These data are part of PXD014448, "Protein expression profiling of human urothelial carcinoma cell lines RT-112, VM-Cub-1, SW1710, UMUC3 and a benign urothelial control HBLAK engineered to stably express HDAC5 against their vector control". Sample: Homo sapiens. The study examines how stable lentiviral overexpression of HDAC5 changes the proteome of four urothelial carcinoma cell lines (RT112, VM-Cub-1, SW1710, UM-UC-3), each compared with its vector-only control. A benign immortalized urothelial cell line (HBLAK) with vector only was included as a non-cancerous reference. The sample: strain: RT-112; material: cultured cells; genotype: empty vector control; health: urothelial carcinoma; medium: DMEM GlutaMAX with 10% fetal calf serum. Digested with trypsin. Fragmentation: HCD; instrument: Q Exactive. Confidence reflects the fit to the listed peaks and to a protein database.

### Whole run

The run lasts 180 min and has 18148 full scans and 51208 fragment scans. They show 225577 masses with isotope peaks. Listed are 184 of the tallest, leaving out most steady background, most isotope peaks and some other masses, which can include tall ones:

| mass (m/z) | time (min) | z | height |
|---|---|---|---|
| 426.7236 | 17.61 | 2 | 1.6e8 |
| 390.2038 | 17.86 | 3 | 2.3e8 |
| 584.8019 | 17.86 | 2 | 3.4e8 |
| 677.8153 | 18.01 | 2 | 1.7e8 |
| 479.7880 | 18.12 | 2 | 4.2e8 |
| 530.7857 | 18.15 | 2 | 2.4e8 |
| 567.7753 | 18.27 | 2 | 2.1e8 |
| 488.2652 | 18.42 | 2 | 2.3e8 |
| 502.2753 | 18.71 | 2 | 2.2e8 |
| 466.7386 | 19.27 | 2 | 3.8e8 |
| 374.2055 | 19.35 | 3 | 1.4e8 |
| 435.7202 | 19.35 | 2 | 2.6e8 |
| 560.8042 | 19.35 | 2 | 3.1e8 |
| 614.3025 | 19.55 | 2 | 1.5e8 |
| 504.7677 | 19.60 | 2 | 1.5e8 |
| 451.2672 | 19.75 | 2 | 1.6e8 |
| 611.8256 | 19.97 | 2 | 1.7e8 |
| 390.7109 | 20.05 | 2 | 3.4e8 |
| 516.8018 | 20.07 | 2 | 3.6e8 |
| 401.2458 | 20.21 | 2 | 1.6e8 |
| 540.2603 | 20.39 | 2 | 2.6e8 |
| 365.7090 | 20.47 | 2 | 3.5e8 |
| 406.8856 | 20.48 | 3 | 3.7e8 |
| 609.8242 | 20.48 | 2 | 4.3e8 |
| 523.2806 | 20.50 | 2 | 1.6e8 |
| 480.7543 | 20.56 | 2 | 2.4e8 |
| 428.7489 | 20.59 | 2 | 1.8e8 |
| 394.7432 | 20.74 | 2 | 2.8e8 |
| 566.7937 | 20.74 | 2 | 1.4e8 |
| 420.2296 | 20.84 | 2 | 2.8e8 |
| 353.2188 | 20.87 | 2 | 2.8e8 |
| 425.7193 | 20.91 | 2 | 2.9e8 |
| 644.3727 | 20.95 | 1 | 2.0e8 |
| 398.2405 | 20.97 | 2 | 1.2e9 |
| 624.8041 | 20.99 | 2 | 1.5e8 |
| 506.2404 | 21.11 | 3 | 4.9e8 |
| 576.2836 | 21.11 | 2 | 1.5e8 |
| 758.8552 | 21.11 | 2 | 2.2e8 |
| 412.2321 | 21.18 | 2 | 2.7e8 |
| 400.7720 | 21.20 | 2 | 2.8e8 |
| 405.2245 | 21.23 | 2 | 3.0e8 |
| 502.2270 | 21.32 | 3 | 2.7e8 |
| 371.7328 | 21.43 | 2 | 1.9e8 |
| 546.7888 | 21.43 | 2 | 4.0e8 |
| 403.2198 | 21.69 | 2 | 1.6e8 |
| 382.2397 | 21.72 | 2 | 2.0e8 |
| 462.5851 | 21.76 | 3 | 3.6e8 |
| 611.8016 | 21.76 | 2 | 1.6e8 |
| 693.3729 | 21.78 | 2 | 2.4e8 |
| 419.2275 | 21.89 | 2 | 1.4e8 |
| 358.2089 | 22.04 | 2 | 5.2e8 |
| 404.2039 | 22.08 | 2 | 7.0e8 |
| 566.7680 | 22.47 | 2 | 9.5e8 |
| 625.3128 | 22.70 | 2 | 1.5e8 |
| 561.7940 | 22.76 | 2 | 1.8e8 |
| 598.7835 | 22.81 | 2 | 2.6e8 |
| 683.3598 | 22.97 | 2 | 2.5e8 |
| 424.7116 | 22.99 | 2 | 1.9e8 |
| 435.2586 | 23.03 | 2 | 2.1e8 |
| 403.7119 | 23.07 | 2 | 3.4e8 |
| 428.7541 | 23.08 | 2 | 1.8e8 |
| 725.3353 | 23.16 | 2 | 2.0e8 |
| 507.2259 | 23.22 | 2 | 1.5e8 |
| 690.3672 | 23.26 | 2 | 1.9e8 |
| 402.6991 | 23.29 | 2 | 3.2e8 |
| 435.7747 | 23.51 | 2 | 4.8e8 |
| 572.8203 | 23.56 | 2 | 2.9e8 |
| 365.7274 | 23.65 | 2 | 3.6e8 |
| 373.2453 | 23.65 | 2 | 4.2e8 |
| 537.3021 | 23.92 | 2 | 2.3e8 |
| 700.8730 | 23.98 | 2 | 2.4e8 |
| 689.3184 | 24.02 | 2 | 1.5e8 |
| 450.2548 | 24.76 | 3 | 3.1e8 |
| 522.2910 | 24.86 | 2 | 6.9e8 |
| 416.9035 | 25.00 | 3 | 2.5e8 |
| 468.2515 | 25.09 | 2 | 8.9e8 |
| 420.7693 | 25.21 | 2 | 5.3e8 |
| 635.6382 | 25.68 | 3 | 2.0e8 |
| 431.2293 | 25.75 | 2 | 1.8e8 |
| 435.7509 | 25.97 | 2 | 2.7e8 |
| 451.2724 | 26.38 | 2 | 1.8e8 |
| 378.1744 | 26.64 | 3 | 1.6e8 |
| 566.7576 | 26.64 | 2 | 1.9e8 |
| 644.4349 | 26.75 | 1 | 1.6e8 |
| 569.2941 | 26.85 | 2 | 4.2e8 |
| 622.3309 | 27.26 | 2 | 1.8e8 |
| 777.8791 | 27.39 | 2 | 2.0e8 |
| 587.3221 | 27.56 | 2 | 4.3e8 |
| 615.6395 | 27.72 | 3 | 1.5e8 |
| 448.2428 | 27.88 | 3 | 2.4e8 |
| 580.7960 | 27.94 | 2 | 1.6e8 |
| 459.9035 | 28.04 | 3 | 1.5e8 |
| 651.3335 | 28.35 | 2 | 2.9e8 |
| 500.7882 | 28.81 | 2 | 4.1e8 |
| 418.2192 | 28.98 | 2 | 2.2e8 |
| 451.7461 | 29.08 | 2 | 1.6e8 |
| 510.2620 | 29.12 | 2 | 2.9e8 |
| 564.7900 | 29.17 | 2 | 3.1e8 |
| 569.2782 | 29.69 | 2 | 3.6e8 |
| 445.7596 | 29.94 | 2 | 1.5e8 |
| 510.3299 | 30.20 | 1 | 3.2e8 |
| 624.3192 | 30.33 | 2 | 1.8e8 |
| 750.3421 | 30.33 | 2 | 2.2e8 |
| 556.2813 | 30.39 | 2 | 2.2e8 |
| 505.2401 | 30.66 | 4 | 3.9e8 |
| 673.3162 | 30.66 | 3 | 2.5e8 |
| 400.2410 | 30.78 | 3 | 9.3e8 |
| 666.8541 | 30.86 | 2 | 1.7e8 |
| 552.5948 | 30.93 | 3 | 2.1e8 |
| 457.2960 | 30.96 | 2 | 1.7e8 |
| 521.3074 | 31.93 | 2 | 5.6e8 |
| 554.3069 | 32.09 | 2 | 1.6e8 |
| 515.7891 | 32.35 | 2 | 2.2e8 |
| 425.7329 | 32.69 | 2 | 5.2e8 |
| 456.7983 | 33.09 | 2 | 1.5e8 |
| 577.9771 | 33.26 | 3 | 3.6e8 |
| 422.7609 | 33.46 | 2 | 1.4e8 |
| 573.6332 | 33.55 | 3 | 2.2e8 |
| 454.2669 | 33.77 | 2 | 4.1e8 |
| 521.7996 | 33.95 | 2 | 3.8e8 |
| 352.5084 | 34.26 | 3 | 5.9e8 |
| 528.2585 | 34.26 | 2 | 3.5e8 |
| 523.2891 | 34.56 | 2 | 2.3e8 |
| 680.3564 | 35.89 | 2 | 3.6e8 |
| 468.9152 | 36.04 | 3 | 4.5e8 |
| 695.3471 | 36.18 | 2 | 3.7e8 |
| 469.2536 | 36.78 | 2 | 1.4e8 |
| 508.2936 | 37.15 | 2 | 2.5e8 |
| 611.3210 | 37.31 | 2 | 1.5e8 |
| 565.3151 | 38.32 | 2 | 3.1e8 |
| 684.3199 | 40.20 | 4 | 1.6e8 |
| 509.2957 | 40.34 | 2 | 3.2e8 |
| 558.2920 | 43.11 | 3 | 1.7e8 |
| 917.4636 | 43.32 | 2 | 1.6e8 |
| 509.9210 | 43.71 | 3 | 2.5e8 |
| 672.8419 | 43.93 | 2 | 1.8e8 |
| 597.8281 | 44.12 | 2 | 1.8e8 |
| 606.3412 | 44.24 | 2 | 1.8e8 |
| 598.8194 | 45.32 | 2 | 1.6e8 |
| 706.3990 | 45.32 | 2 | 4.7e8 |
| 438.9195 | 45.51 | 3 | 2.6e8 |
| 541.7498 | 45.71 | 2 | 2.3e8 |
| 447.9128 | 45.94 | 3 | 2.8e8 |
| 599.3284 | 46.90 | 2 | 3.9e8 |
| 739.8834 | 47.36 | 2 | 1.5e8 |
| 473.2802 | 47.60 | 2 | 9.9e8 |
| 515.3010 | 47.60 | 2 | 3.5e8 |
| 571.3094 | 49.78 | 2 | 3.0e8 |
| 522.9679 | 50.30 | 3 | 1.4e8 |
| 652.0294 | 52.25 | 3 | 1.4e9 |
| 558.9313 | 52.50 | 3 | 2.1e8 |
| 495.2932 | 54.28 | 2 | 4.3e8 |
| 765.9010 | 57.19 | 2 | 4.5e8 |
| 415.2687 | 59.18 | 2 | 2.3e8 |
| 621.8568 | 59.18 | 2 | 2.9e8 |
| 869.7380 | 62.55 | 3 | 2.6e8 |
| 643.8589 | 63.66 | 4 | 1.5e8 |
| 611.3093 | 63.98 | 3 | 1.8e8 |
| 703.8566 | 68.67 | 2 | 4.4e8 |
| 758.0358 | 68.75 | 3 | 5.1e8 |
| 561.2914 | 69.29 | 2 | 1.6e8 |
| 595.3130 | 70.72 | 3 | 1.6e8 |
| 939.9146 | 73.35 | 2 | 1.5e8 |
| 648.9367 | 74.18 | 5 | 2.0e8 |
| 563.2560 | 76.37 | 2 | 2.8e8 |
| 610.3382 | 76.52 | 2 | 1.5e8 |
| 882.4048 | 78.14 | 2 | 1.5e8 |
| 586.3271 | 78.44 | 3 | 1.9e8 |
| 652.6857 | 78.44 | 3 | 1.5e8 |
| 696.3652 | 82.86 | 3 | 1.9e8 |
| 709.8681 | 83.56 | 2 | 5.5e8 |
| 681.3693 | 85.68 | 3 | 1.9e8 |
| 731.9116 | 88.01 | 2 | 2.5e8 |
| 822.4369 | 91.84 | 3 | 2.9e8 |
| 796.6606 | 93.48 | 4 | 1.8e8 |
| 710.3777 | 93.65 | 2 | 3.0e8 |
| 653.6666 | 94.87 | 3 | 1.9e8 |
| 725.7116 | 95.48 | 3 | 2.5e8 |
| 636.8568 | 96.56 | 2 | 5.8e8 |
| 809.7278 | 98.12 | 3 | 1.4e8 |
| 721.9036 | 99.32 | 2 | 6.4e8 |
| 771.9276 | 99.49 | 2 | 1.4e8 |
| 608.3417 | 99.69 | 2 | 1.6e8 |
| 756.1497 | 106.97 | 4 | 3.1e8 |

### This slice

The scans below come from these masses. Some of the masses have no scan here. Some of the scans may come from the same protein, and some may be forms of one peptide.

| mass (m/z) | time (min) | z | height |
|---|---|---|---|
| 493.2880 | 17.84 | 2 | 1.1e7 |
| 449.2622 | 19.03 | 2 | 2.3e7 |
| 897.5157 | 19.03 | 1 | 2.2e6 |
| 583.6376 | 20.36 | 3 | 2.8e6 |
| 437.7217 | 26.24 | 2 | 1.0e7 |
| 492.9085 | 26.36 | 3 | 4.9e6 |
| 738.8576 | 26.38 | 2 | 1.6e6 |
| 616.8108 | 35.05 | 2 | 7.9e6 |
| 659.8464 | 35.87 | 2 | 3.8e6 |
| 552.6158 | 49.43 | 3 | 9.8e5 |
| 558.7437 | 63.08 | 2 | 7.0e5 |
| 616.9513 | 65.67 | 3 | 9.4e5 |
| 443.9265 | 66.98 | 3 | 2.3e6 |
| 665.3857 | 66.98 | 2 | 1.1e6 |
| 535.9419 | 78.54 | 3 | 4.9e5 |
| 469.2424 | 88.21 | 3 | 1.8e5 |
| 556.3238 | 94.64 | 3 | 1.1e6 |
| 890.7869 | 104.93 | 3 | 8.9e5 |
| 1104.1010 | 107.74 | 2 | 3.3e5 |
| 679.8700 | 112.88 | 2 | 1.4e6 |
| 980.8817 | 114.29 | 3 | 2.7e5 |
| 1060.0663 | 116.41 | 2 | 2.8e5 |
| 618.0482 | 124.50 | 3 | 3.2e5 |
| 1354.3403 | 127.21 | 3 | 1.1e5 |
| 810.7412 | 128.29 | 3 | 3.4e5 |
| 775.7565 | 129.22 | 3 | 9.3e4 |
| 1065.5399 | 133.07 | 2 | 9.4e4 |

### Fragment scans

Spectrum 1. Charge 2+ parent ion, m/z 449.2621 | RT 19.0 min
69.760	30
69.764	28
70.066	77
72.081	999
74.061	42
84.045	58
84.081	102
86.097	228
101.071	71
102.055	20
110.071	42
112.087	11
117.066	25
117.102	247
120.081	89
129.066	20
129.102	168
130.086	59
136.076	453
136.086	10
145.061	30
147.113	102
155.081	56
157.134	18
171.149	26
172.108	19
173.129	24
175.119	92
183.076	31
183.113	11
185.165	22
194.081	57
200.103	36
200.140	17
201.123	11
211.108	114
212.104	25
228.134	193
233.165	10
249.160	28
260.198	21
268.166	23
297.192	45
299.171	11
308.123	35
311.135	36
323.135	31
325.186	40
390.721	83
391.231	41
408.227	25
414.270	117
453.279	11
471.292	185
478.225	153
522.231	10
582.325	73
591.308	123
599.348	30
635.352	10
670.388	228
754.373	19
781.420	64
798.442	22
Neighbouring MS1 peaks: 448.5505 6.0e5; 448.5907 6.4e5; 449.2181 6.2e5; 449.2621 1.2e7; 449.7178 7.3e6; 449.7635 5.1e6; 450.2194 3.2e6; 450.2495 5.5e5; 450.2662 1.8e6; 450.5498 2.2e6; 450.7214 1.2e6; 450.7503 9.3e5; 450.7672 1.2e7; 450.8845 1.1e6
Ion assignments: 70.066: P immonium, 72.081: V immonium, 84.045: Q-NH3 immonium, 84.081: K-NH3 immonium, 86.097: L/I immonium, 101.071: Q immonium, 129.102: y(1)-H2O, 130.086: y(1)-NH3, 147.113: y(1), 155.081: internal-GP, 172.108: internal-QA-CO, 200.103: internal-QA, 200.140: a(2), 211.108: b(2)-NH3, 212.104: internal-GPG, 228.134: b(2), 260.198: y(2), 268.166: internal-PGL, 299.171: b(3), 325.186: internal-GPGL, 414.270: y(4), 471.292: y(5), 582.325: y(6)-NH3, 599.348: y(6), 670.388: y(7), 781.420: y(8)-NH3, 798.442: y(8)
Possible sequences:
1. VQAQGPGLK 99%
From: Filamin-B (FLNB, O75369)

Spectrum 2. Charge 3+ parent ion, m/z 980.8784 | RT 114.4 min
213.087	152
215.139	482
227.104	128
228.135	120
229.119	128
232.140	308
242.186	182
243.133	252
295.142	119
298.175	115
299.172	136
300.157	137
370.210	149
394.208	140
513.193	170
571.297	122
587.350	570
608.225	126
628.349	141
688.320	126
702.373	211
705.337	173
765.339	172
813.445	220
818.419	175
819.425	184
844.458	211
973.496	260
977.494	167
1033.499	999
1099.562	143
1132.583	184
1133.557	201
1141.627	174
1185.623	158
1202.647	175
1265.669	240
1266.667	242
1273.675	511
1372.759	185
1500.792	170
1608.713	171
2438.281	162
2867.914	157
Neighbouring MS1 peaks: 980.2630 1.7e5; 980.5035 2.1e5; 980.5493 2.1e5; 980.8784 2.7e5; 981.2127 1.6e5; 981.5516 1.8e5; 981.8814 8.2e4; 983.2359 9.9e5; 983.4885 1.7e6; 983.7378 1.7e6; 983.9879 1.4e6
Ion assignments: 242.186: b(2), 844.458: y(7), 973.496: y(8), 1185.623: y(10)-NH3, 1202.647: y(10), 1273.675: y(11), 1372.759: y(12), 1500.792: y(13)
Possible sequences:
1. LKTVEELLETGLIQVATKEEELNAIR selected as M+1 80%
2. LKTVEELLETGLIQ[Deamidated]VATKEEELNAIR 10%
Either deamidation, or the instrument picked a heavier isotope.
From: Kinectin (KTN1, Q86UP2)

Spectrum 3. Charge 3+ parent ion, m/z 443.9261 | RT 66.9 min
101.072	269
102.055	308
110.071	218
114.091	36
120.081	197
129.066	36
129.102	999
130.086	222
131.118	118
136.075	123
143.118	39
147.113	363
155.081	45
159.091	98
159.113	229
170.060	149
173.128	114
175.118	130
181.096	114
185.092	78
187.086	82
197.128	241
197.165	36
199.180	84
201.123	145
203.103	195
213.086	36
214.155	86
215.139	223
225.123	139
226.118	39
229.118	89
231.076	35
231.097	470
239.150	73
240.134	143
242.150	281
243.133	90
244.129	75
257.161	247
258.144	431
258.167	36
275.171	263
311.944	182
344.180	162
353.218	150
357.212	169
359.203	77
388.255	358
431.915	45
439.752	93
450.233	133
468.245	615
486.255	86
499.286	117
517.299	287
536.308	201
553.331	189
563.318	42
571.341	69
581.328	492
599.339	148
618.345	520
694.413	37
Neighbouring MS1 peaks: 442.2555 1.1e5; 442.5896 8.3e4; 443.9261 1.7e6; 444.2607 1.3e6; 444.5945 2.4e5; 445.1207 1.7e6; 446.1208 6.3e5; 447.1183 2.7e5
Ion assignments: 101.072: Q immonium, 102.055: a(1), 129.102: y(1)-H2O, 130.086: y(1)-NH3, 147.113: y(1), 201.123: internal-DL-CO, 203.103: internal-TE-CO, 213.086: internal-TE-H2O, 214.155: internal-LQ-CO, 215.139: a(2), 225.123: b(2)-H2O, 229.118: internal-DL, 231.097: internal-TE, 242.150: internal-LQ, 243.133: b(2), 244.129: internal-KD, 257.161: y(2)-H2O, 258.144: y(2)-NH3, 275.171: y(2), 344.180: internal-LTE, 353.218: b(3)-H2O, 357.212: y(6)-H2O(2+), 388.255: y(3), 468.245: b(4)-H2O, 486.255: b(4), 499.286: y(4)-H2O, 517.299: y(4), 571.341: a(5), 581.328: b(5)-H2O, 599.339: b(5), 618.345: y(5), 694.413: b(6)-H2O
Possible sequences:
1. ELKDLLTELQK 99%
From: Kinectin (KTN1, Q86UP2)

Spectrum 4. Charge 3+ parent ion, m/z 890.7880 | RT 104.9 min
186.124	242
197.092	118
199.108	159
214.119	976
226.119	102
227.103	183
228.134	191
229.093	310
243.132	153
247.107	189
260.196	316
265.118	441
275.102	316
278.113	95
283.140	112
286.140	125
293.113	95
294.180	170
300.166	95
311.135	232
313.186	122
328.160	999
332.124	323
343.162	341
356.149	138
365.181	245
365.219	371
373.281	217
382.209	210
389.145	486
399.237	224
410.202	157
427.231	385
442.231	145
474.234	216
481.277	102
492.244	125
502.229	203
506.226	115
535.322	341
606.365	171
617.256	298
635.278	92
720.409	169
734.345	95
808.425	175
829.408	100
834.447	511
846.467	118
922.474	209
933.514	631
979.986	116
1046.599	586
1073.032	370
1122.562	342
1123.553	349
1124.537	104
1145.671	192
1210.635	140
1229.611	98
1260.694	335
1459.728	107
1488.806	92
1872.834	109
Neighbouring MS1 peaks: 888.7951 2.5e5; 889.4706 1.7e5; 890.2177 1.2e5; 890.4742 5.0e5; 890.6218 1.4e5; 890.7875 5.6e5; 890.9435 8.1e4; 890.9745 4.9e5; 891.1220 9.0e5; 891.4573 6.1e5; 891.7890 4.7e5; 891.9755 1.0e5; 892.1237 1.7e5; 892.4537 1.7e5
Ion assignments: 186.124: a(2), 197.092: b(2)-NH3, 214.119: b(2), 260.196: y(2), 300.166: a(3), 311.135: b(3)-NH3, 313.186: internal-NVV, 328.160: b(3), 373.281: y(3), 399.237: a(4), 410.202: b(4)-NH3, 427.231: b(4), 808.425: y(13)(2+), 922.474: y(15)(2+), 979.986: y(16)(2+), 1073.032: y(17)(2+), 1122.562: y(18)(2+), 1459.728: y(12)
Possible sequences:
1. VNNVVWDLDRPLEEDC[Carbamidomethyl]TLELLK 90%
From: Threonine--tRNA ligase 1, cytoplasmic (TARS1, P26639)
Probable co-eluting peptide: EYGGLDVLVNNAGIAFK, charge 2, m/z 890.47; its peaks: 293.113: b(2), 294.180: y(2), 365.219: y(3), 535.322: y(5), 834.447: y(8), 933.514: y(9), 1046.599: y(10), 1145.671: y(11), 1260.694: y(12)

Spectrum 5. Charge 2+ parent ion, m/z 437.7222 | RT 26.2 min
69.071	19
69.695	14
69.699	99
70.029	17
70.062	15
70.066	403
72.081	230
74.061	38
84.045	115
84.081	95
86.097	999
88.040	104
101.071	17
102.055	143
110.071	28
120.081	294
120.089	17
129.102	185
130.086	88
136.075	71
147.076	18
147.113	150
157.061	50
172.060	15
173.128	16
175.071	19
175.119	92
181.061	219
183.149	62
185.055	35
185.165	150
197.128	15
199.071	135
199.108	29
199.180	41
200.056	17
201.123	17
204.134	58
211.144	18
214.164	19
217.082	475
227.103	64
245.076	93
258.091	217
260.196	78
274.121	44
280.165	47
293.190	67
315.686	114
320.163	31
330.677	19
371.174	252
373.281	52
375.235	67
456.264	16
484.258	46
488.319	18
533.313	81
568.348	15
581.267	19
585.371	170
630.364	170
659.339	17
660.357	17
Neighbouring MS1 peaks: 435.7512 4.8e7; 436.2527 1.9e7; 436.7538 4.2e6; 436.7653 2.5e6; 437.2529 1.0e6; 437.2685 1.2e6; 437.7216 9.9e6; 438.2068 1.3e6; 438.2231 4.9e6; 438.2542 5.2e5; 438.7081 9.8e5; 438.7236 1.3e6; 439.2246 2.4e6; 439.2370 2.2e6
Ion assignments: 70.066: P immonium, 84.045: E-H2O immonium, 84.081: K-NH3 immonium, 86.097: L/I immonium, 88.040: a(1), 102.055: E immonium, 129.102: y(1)-H2O, 130.086: y(1)-NH3, 147.113: y(1), 199.108: internal-EP-CO, 217.082: a(2), 227.103: internal-EP, 245.076: b(2), 258.091: internal-PC[Carbamidomethyl], 260.196: y(2), 274.121: internal-C[Carbamidomethyl]L, 315.686: y(5)(2+), 371.174: internal-PC[Carbamidomethyl]L, 373.281: y(3), 484.258: internal-PC[Carbamidomethyl]LL, 533.313: y(4), 630.364: y(5)
Possible sequences:
1. DEPC[Carbamidomethyl]LLK 99%
From: Filamin-B (FLNB, O75369)

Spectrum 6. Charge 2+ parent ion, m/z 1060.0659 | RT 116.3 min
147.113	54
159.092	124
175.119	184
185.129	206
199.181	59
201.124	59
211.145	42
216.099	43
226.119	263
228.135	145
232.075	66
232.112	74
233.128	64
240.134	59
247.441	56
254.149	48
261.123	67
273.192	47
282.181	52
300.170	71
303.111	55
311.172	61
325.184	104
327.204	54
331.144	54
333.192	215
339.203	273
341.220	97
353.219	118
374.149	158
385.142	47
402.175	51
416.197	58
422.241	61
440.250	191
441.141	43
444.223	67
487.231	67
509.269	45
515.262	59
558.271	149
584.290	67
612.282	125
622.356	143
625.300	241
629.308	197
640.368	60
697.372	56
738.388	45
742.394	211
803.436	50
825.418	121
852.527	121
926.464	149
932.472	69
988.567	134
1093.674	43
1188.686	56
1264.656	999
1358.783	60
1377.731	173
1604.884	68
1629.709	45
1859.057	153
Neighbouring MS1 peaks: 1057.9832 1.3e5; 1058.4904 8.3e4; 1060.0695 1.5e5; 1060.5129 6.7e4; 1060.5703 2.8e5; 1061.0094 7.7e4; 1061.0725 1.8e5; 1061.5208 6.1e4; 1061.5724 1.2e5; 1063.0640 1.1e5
Ion assignments: 147.113: y(1), 159.092: W immonium, 185.129: b(2), 201.124: internal-SI, 211.145: internal-IP, 226.119: internal-PQ, 228.135: internal-NL, 232.075: internal-AC[Carbamidomethyl], 303.111: internal-AAC[Carbamidomethyl], 327.204: internal-VNL, 331.144: internal-AC[Carbamidomethyl]V, 333.192: y(2), 339.203: internal-IPQ, 341.220: internal-NLI, 374.149: internal-C[Carbamidomethyl]VN, 416.197: b(4), 440.250: internal-PQIT, 444.223: y(3)-H2O, 487.231: internal-C[Carbamidomethyl]VNL, 515.262: b(5), 612.282: b(6)-NH3, 625.300: y(4), 629.308: b(6), 640.368: internal-PQITSI, 738.388: y(5), 742.394: b(7), 825.418: y(6), 926.464: y(7), 1264.656: y(10), 1377.731: y(11), 1604.884: y(13)
Possible sequences:
1. LAAC[Carbamidomethyl]VNLIPQITSIYEWK 99%
From: Protein CutA (CUTA, O60888)

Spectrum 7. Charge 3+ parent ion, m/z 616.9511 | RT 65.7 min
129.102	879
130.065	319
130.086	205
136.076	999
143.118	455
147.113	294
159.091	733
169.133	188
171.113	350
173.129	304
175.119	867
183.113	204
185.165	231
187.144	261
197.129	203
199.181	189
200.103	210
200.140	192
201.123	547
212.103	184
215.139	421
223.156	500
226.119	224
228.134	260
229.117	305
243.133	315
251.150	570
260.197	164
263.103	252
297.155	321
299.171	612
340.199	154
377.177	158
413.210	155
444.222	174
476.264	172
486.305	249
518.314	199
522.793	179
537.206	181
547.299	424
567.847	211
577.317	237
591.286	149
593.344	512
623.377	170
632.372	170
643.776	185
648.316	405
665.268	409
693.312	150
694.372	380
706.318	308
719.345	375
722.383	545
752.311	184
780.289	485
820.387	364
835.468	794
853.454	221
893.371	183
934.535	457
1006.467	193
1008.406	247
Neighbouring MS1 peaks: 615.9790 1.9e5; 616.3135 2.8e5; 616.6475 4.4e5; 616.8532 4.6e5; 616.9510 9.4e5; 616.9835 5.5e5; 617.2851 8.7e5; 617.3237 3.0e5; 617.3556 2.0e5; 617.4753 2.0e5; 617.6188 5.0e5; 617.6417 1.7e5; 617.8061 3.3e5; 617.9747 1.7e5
Ion assignments: 175.119: y(1), 200.103: internal-GAA, 223.156: a(2), 226.119: internal-PGA, 251.150: b(2), 297.155: internal-PGAA, 377.177: y(3), 444.222: internal-PGAAF, 476.264: b(5), 537.206: y(4), 547.299: b(6), 648.316: b(12)-NH3(2+), 665.268: y(5), 694.372: b(7), 780.289: y(6), 893.371: y(7), 1008.406: y(8)
Possible sequences:
1. HIPGAAFFDIDQC[Carbamidomethyl]SDR 99%
From: 3-mercaptopyruvate sulfurtransferase (MPST, P25325)

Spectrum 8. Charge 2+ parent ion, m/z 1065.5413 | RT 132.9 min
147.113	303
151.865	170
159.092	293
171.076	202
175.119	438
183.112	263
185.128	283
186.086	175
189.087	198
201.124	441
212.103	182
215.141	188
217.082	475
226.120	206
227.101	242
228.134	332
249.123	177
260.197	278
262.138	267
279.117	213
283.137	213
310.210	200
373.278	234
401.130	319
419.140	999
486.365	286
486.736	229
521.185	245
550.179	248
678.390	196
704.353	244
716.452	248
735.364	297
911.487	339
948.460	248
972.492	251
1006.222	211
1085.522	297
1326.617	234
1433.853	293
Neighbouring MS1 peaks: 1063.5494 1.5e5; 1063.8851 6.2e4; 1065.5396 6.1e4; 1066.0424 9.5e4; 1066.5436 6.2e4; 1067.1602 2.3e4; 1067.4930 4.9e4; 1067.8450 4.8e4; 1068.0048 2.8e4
Ion assignments: 147.113: y(1), 189.087: a(2), 217.082: b(2), 260.197: y(2), 373.278: y(3), 401.130: b(4)-H2O, 419.140: b(4), 486.365: y(4), 550.179: b(5), 716.452: y(6)
Possible sequences:
1. TDSDMFINVDYLTELLLK 99%
From: Beta-1,3-galactosyltransferase 5 (B3GALT5, Q9Y2C3)

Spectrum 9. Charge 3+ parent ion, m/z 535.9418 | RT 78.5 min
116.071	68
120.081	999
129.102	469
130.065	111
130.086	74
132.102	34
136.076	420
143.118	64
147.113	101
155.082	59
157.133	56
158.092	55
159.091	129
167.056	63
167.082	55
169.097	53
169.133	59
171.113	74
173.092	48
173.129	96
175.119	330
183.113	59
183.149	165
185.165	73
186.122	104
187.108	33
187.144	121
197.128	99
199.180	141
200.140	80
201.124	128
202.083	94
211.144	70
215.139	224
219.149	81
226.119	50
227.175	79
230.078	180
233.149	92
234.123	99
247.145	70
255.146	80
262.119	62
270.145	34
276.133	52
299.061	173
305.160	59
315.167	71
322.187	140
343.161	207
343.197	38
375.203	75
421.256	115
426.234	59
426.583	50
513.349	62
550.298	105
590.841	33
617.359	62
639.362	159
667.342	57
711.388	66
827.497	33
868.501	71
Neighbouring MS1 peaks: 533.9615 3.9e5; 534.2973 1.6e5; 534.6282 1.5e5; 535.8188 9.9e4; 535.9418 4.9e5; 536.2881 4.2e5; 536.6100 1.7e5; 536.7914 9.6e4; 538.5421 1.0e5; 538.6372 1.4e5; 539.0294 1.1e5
Ion assignments: 120.081: F immonium, 136.076: Y immonium, 158.092: y(1)-NH3, 175.119: y(1), 305.160: y(2)-NH3, 322.187: y(2), 421.256: y(3), 550.298: y(4), 667.342: b(5)
Possible sequences:
1. KLFDYFNQEVFR 90%
From: Inositol polyphosphate-5-phosphatase A (INPP5A, Q14642)

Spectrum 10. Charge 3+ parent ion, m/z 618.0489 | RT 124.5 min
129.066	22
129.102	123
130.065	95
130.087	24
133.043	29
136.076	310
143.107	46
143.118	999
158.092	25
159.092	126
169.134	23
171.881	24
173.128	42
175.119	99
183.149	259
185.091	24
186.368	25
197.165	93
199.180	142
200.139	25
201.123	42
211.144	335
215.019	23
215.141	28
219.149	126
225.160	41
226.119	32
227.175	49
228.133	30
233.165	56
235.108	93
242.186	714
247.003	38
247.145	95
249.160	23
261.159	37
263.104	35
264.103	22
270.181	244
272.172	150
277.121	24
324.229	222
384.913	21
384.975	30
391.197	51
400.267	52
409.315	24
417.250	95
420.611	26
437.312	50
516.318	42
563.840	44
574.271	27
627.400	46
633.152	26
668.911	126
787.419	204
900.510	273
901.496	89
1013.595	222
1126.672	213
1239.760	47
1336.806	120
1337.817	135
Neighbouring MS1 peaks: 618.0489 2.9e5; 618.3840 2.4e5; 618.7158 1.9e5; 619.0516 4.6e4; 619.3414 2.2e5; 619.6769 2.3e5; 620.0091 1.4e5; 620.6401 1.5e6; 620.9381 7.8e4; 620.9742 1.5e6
Ion assignments: 133.043: C(cam) immonium, 143.118: a(1), 158.092: y(1)-NH3, 175.119: y(1), 183.149: internal-PL-CO, 199.180: internal-LL-CO, 200.139: internal-NI-CO, 211.144: internal-PL, 219.149: internal-VF-CO, 227.175: internal-LL, 228.133: internal-NI, 242.186: a(2), 247.145: internal-VF, 270.181: b(2), 272.172: y(2), 324.229: internal-PLL, 400.267: y(3), 417.250: b(3), 437.312: internal-PLLL, 516.318: b(4), 563.840: y(9)(2+), 627.400: y(5), 668.911: y(11)(2+), 787.419: y(6), 900.510: y(7), 1013.595: y(8), 1126.672: y(9), 1239.760: y(10), 1336.806: y(11), 1337.817: y(11) iso1
Possible sequences:
1. [Carbamidomethyl]-LVFVPLLLLC[Carbamidomethyl]NIKPR 70%
From: Equilibrative nucleoside transporter 1 (SLC29A1, Q99808), if the peptide is right

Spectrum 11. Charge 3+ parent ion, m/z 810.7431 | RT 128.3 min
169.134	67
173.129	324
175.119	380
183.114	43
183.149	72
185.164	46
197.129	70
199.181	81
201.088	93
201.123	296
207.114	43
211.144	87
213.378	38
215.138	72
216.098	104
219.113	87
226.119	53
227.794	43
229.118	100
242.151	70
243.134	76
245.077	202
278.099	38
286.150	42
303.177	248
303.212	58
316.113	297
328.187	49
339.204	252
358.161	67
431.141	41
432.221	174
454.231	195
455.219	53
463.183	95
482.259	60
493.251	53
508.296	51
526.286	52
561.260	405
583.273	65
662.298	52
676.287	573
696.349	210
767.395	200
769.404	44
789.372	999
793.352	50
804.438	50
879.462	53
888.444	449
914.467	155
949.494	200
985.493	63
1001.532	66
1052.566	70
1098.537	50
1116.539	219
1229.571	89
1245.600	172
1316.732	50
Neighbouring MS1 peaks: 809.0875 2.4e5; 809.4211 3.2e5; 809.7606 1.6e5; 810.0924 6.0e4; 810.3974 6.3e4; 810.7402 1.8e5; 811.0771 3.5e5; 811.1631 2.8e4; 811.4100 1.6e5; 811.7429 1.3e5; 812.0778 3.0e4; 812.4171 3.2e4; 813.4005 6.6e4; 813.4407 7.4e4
Ion assignments: 173.129: a(2), 175.119: y(1), 183.114: b(2)-H2O, 183.149: internal-LP-CO, 201.088: internal-AE, 201.123: b(2), 211.144: internal-LP, 215.138: internal-EL-CO, 219.113: internal-AF, 229.118: internal-DL, 242.151: internal-LQ, 243.134: internal-EL, 245.077: internal-DE, 286.150: y(3)-NH3, 303.177: y(3), 316.113: internal-AED, 328.187: internal-DLV, 339.204: internal-PLQ, 358.161: internal-DEL, 431.141: internal-DEEG, 432.221: y(4), 454.231: internal-PLQD, 463.183: internal-FAED, 561.260: y(5), 583.273: internal-PLQDE, 676.287: y(6), 789.372: y(7), 879.462: b(8)-NH3, 888.444: y(8), 949.494: b(9)-H2O, 1001.532: y(9), 1098.537: y(10)-H2O, 1116.539: y(10), 1245.600: y(11)
Possible sequences:
1. SLPLQDELAFAEDLVLDEEGAR 99%
From: Steroid hormone receptor ERR1 (ESRRA, P11474)

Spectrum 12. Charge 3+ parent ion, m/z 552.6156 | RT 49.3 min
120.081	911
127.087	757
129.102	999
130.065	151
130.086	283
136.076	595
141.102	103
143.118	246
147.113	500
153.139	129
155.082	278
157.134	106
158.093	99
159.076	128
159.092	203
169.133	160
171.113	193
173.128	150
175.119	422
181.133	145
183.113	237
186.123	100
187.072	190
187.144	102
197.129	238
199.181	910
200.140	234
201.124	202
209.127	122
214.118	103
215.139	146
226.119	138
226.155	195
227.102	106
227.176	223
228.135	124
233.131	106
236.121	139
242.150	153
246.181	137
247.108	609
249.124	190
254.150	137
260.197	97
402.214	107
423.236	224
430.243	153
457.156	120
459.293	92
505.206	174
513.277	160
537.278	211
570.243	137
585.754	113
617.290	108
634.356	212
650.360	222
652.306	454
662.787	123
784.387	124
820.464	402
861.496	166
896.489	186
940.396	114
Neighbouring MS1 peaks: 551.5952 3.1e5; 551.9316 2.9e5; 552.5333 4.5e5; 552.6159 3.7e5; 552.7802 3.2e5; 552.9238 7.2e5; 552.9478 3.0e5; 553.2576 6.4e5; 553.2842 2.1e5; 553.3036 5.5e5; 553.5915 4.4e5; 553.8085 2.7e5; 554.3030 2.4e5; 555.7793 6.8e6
Ion assignments: -
Possible sequences: no reliable match

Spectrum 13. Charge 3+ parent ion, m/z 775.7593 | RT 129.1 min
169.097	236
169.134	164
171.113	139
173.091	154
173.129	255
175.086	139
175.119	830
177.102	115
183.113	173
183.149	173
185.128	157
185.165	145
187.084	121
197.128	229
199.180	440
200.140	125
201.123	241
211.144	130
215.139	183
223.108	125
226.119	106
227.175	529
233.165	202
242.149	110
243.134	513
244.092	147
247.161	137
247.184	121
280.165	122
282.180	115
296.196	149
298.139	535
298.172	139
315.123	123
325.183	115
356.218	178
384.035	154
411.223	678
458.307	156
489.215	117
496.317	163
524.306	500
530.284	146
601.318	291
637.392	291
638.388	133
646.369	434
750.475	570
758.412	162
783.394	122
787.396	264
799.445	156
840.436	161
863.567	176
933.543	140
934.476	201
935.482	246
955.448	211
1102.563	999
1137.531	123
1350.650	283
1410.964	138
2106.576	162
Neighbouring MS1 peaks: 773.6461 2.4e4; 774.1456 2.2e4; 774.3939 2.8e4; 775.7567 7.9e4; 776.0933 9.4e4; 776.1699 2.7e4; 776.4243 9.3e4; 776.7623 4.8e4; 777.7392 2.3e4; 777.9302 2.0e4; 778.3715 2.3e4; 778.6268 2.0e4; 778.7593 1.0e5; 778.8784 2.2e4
Ion assignments: 175.119: y(1), 183.149: a(2), 211.144: b(2), 282.180: b(3), 298.139: internal-PAE, 356.218: internal-ELL, 411.223: b(4), 496.317: a(5), 524.306: b(5), 530.284: y(4), 601.318: y(5), 637.392: b(6), 750.475: b(7), 787.396: y(6), 863.567: b(8), 934.476: y(7), 1102.563: y(9)
Possible sequences:
1. LPAELLLLLSC[Carbamidomethyl]PAFWAHFAR 99%
From: Peroxisomal leader peptide-processing protease (TYSND1, Q2T9J0)

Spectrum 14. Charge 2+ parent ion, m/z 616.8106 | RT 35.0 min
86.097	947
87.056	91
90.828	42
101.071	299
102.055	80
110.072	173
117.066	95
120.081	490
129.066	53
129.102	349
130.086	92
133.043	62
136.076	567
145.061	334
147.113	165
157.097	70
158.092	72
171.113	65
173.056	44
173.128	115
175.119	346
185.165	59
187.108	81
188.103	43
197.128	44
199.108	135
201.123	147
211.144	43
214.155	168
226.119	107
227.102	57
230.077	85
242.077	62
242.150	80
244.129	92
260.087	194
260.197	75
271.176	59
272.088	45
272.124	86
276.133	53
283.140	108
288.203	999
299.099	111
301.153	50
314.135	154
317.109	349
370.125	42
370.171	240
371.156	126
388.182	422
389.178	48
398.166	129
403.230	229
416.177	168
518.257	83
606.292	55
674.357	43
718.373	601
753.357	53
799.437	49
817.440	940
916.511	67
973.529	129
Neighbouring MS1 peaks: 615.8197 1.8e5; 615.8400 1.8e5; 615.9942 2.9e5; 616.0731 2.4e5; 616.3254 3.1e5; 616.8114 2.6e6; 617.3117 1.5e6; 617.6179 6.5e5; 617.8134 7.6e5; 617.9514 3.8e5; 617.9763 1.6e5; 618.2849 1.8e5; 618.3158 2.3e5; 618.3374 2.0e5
Ion assignments: 86.097: L/I immonium, 117.066: a(2), 129.102: internal-GV-CO, 145.061: b(2), 157.097: internal-GV, 158.092: y(1)-NH3, 173.056: internal-GD, 173.128: internal-VT-CO, 175.119: y(1), 201.123: internal-VT, 230.077: internal-GDG, 242.077: b(3)-H2O, 260.087: b(3), 271.176: y(2)-NH3, 272.124: internal-DGV, 288.203: y(2), 299.099: b(4)-H2O, 317.109: b(4), 388.182: a(5), 398.166: b(5)-H2O, 403.230: y(3), 416.177: b(5), 518.257: y(4), 718.373: y(6), 799.437: y(7)-H2O, 817.440: y(7), 916.511: y(8), 973.529: y(9)
Possible sequences:
1. SGDGVVTVDDLR 99%
From: Calcyphosin (CAPS, Q13938)

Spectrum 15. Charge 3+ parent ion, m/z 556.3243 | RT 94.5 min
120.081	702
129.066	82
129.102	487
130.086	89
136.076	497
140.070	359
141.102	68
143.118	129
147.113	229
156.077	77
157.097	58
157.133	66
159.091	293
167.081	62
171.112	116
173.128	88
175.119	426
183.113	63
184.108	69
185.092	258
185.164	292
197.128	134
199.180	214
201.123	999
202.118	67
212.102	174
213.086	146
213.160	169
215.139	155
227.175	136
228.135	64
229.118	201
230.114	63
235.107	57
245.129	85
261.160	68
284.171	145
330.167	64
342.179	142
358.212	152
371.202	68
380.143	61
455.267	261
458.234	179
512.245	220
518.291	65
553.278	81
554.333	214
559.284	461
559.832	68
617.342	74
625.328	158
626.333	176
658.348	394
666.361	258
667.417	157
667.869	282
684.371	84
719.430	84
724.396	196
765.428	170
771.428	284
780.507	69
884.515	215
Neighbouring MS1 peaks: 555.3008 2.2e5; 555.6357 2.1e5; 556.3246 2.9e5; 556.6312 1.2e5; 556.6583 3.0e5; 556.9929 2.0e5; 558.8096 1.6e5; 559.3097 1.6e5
Ion assignments: 120.081: F immonium, 129.102: y(1)-H2O, 130.086: y(1)-NH3, 147.113: y(1), 202.118: a(2), 212.102: b(2)-H2O, 213.086: b(2)-NH3, 230.114: b(2), 284.171: y(2), 342.179: internal-PPF, 358.212: internal-PFL, 371.202: y(3), 455.267: internal-PPFL, 458.234: y(4), 553.278: b(5)-H2O, 554.333: internal-PPFLV, 559.284: y(5), 658.348: y(6), 666.361: b(6)-H2O, 667.417: internal-PPFLVL, 684.371: b(6), 719.430: y(13)(2+), 765.428: b(7)-H2O, 771.428: y(7), 884.515: y(8)
Possible sequences:
1. QTPPFLVLLVTSSHK 99%
From: Beta-1,3-galactosyltransferase 5 (B3GALT5, Q9Y2C3)

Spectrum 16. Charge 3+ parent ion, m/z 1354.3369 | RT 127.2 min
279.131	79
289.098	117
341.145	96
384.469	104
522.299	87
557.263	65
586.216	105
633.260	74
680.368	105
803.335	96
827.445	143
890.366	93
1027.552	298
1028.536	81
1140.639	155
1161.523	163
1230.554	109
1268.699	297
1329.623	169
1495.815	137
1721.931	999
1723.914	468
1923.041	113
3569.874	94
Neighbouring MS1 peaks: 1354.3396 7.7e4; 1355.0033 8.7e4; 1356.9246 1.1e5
Ion assignments: 289.098: internal-C[Carbamidomethyl]Q, 341.145: internal-PEN, 522.299: y(4), 586.216: b(5)-H2O, 680.368: y(6), 803.335: b(7), 827.445: y(7), 890.366: b(8), 1027.552: y(9), 1140.639: y(10), 1161.523: b(11), 1230.554: b(12)-H2O, 1268.699: y(11), 1329.623: b(13)-H2O, 1495.815: y(13), 1721.931: y(15)
Possible sequences:
1. DHTYSQASTGLSVGGIC[Carbamidomethyl]QQFSLPENIQLSLFSASFLR selected as M+2 80%
From: FAD-dependent oxidoreductase domain-containing protein 1 (FOXRED1, Q96CU9), if the peptide is right

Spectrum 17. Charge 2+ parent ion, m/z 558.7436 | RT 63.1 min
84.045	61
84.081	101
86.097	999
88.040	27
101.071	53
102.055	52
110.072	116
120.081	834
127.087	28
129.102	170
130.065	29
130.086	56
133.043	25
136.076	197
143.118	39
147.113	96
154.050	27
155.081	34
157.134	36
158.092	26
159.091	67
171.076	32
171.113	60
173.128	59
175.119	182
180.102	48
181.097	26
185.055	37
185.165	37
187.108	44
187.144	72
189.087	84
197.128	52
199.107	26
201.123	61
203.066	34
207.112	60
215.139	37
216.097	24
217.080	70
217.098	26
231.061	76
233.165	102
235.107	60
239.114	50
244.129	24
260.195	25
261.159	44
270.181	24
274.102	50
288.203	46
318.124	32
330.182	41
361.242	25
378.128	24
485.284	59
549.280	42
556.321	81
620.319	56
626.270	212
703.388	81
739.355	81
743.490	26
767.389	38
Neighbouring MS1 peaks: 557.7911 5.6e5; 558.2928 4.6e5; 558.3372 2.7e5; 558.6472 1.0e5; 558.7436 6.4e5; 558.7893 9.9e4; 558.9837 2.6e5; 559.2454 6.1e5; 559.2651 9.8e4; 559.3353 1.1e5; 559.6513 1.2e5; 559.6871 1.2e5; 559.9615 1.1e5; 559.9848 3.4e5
Ion assignments: 86.097: L/I immonium, 88.040: a(1), 120.081: F immonium, 133.043: C(cam) immonium, 143.118: internal-LG-CO, 158.092: y(1)-NH3, 171.113: internal-LG, 175.119: y(1), 203.066: a(2), 207.112: internal-SF-CO, 217.098: internal-SF-H2O, 231.061: b(2), 233.165: internal-FL-CO, 235.107: internal-SF, 261.159: internal-FL, 318.124: y(2)-NH3, 378.128: b(3), 626.270: y(5), 739.355: y(6)
Possible sequences:
1. DDFLGSFC[Carbamidomethyl]R 99%
From: Sphingomyelin phosphodiesterase 4 (SMPD4, Q9NXE4)

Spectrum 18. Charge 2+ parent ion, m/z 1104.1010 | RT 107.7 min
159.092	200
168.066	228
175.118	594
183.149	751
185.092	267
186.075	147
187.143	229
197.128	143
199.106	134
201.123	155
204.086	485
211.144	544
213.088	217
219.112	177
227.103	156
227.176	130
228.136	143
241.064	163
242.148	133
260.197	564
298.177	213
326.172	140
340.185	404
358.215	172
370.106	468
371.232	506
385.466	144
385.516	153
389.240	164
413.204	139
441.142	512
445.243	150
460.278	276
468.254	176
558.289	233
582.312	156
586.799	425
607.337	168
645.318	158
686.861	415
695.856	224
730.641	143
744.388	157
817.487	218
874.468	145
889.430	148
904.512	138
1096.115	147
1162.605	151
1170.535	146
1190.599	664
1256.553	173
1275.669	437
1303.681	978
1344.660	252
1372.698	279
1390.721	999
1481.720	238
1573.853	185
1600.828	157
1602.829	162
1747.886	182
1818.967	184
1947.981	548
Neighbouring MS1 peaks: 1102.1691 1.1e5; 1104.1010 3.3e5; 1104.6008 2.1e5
Ion assignments: 183.149: internal-PL-CO, 185.092: internal-SP, 201.123: internal-LS, 211.144: internal-PL, 219.112: internal-FA, 227.176: internal-II, 260.197: y(2), 298.177: internal-ISP, 358.215: internal-PLF, 371.232: y(3)-H2O, 389.240: y(3), 445.243: internal-SPLF, 460.278: y(4), 558.289: internal-PLFAE, 586.799: b(10)-H2O(2+), 607.337: y(5), 686.861: b(12)-H2O(2+), 695.856: b(12)(2+), 744.388: b(13)(2+), 817.487: y(7), 874.468: b(15)(2+), 889.430: b(7), 904.512: y(8), 1162.605: a(10), 1190.599: b(10), 1303.681: b(11), 1372.698: b(12)-H2O, 1390.721: b(12), 1573.853: y(14)-H2O, 1600.828: b(14), 1747.886: b(15), 1818.967: b(16), 1947.981: b(17)
Possible sequences:
1. RPFSQC[Carbamidomethyl]LSTIISPLFAELK 99%
From: Serine/threonine-protein kinase 24 (STK24, Q9Y6E0)

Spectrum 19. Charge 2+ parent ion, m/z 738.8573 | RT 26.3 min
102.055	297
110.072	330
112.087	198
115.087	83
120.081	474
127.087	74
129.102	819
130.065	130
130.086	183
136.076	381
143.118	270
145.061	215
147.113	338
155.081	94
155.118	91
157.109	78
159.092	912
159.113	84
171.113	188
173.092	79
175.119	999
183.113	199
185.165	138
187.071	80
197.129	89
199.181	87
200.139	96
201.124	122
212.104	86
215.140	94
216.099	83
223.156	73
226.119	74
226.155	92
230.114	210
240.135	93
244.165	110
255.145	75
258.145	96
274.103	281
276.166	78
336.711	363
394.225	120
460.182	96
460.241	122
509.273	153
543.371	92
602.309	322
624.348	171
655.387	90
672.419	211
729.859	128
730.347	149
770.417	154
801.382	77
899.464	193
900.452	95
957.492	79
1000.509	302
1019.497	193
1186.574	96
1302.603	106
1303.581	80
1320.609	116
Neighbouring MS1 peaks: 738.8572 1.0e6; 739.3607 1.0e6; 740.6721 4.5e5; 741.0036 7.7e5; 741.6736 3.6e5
Ion assignments: 102.055: E immonium, 112.087: R-NH3 immonium, 145.061: b(2), 157.109: y(1)-H2O, 159.092: W immonium, 175.119: y(1), 274.103: b(3), 394.225: y(6)(2+), 460.182: b(4), 509.273: y(8)(2+), 543.371: y(4), 602.309: y(9)(2+), 655.387: y(5)-NH3, 672.419: y(5), 729.859: precursor-H2O(2+), 730.347: precursor-NH3(2+), 770.417: y(6)-NH3, 899.464: y(7)-NH3, 1000.509: y(8)-NH3, 1186.574: y(9)-NH3, 1302.603: b(11)
Possible sequences:
1. SGEWTEDEVLRR 99%
From: Calcyphosin (CAPS, Q13938)

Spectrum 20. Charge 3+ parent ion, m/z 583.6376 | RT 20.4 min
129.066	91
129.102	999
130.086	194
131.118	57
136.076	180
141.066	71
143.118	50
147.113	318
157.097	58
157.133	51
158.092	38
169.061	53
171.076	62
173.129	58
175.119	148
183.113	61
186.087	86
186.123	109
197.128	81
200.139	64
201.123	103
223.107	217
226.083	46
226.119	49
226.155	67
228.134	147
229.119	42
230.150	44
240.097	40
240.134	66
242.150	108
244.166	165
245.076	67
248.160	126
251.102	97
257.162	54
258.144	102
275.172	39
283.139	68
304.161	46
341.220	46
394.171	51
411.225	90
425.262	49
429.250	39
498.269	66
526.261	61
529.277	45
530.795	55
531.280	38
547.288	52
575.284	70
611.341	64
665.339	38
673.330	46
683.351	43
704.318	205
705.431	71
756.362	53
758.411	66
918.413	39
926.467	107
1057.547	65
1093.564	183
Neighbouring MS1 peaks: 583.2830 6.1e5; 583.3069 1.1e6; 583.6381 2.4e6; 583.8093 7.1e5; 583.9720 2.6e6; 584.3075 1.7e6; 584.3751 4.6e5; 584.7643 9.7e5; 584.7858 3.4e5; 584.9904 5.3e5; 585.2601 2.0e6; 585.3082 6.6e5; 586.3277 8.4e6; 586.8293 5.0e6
Ion assignments: 129.066: b(2), 129.102: y(1)-H2O, 130.086: y(1)-NH3, 136.076: Y immonium, 147.113: y(1), 200.139: a(3), 228.134: b(3), 230.150: y(2)-H2O, 248.160: y(2), 411.225: y(3), 547.288: y(9)(2+), 611.341: y(5), 683.351: internal-PTHFTV, 758.411: y(6), 1093.564: y(9)
Possible sequences:
1. AGVENGKPTHFTVYTK 99%
From: Filamin-B (FLNB, O75369)

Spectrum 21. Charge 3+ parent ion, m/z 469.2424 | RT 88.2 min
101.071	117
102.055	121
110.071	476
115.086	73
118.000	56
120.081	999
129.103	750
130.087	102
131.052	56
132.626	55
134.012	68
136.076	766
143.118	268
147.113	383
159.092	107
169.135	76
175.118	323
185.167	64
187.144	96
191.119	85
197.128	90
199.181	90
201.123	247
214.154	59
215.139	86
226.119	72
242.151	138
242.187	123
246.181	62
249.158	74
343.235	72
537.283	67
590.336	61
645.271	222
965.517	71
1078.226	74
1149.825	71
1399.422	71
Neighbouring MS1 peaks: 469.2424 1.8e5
Ion assignments: -
Possible sequences: none found

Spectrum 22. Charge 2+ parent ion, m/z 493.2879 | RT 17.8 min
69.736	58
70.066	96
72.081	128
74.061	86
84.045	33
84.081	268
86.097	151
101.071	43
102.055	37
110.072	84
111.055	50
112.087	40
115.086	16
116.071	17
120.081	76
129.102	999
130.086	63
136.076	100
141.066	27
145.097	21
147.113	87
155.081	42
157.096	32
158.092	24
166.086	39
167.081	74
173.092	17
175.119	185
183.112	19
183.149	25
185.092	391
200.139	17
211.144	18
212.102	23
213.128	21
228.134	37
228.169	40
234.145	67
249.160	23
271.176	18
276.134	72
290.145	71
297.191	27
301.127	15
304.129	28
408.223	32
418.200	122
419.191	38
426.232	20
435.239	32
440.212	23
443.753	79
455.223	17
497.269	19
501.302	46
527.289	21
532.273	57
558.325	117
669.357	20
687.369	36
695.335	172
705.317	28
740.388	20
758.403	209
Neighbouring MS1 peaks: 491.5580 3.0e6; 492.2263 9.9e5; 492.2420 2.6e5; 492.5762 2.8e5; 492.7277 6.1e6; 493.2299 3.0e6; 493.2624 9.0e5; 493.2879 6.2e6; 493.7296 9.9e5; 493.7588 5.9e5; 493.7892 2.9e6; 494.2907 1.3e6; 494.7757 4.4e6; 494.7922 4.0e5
Ion assignments: 70.066: P immonium, 72.081: V immonium, 84.045: E-H2O immonium, 84.081: K-NH3 immonium, 86.097: L/I immonium, 102.055: E immonium, 129.102: y(1)-H2O, 130.086: y(1)-NH3, 147.113: y(1), 211.144: b(2)-NH3, 212.102: internal-GPG, 228.169: b(2), 234.145: y(2), 435.239: y(9)-NH3(2+), 443.753: y(9)(2+), 501.302: y(5), 558.325: y(6), 669.357: y(7)-H2O, 687.369: y(7), 740.388: y(8)-H2O, 758.403: y(8)
Possible sequences:
1. VKAEGPGLSK 99%
From: Filamin-B (FLNB, O75369)

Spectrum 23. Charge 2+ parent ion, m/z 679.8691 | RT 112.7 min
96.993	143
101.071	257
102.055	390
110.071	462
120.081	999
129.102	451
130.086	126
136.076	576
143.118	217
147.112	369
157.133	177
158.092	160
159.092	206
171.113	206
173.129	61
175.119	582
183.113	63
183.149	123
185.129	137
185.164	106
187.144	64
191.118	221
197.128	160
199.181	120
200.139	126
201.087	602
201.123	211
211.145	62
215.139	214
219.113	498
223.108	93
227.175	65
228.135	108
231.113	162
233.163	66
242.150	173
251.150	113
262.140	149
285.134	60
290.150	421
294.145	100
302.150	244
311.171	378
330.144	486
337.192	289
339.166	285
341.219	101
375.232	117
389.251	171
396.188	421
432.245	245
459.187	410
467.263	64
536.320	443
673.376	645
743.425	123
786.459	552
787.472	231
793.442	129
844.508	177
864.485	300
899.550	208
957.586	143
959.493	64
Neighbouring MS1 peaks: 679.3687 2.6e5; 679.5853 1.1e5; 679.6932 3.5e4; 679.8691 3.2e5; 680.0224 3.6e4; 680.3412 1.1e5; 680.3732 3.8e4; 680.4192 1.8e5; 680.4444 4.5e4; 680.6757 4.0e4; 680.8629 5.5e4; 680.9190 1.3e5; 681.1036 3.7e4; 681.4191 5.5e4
Ion assignments: 101.071: Q immonium, 120.081: F immonium, 129.102: y(1)-H2O, 130.086: y(1)-NH3, 147.112: y(1), 228.135: internal-GVA, 262.140: y(2), 311.171: a(3), 339.166: b(3), 341.219: internal-IGVA, 396.188: b(4), 432.245: y(4), 793.442: y(7), 864.485: y(8)
Possible sequences:
1. [Gln->pyro-Glu]-QNIGVATFIGLDK 99%
From: Structural maintenance of chromosomes protein 4 (SMC4, Q9NTJ3)

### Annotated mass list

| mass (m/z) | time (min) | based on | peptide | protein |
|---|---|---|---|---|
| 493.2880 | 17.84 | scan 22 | VKAEGPGLSK | FLNB |
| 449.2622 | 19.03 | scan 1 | VQAQGPGLK | FLNB |
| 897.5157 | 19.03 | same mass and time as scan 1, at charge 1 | VQAQGPGLK | FLNB |
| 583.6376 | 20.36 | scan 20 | AGVENGKPTHFTVYTK | FLNB |
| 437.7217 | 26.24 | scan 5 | DEPC[Carbamidomethyl]LLK | FLNB |
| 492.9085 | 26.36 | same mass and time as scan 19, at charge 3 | SGEWTEDEVLRR | CAPS |
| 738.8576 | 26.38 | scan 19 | SGEWTEDEVLRR | CAPS |
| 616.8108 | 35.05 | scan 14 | SGDGVVTVDDLR | CAPS |
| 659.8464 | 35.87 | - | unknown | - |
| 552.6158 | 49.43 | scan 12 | unknown | - |
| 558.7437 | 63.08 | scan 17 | DDFLGSFC[Carbamidomethyl]R | SMPD4 |
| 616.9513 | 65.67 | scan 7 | HIPGAAFFDIDQC[Carbamidomethyl]SDR | MPST |
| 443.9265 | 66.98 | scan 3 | ELKDLLTELQK | KTN1 |
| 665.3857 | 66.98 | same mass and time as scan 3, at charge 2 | ELKDLLTELQK | KTN1 |
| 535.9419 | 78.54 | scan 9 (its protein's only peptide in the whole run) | KLFDYFNQEVFR | INPP5A (rests on one peptide) |
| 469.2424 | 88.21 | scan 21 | unknown | - |
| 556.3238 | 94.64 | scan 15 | QTPPFLVLLVTSSHK | B3GALT5 |
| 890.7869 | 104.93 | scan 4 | VNNVVWDLDRPLEEDC[Carbamidomethyl]TLELLK | TARS1 |
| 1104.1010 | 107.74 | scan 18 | RPFSQC[Carbamidomethyl]LSTIISPLFAELK | STK24 |
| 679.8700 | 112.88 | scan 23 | [Gln->pyro-Glu]-QNIGVATFIGLDK | SMC4 |
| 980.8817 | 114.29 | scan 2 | LKTVEELLETGLIQVATKEEELNAIR selected as M+1 (uncertain) | KTN1 |
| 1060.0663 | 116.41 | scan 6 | LAAC[Carbamidomethyl]VNLIPQITSIYEWK | CUTA |
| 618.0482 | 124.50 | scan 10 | [Carbamidomethyl]-LVFVPLLLLC[Carbamidomethyl]NIKPR (uncertain) | SLC29A1, if the peptide is right |
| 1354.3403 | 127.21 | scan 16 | DHTYSQASTGLSVGGIC[Carbamidomethyl]QQFSLPENIQLSLFSASFLR selected as M+2 (uncertain) | FOXRED1, if the peptide is right |
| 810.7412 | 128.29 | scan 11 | SLPLQDELAFAEDLVLDEEGAR | ESRRA |
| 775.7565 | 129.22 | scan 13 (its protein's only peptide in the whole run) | LPAELLLLLSC[Carbamidomethyl]PAFWAHFAR | TYSND1 (rests on one peptide) |
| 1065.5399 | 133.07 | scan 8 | TDSDMFINVDYLTELLLK | B3GALT5 |

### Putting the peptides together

- Scans 1, 5, 20 and 22: 4 peptides of Filamin-B (FLNB, O75369). These scans cover residues 848-873, 1331-1339 and 1949-1955 of its 2602 residues.
- Scans 2 and 3: 2 peptides of Kinectin (KTN1, Q86UP2). These scans cover residues 744-769 and 1229-1239 of its 1357 residues.
- Scans 8 and 15: 2 peptides of Beta-1,3-galactosyltransferase 5 (B3GALT5, Q9Y2C3). These scans cover residues 54-68 and 155-172 of its 310 residues.
- Scans 14 and 19: 2 peptides of Calcyphosin (CAPS, Q13938). These scans cover residues 194-205 and 218-229 of its 275 residues.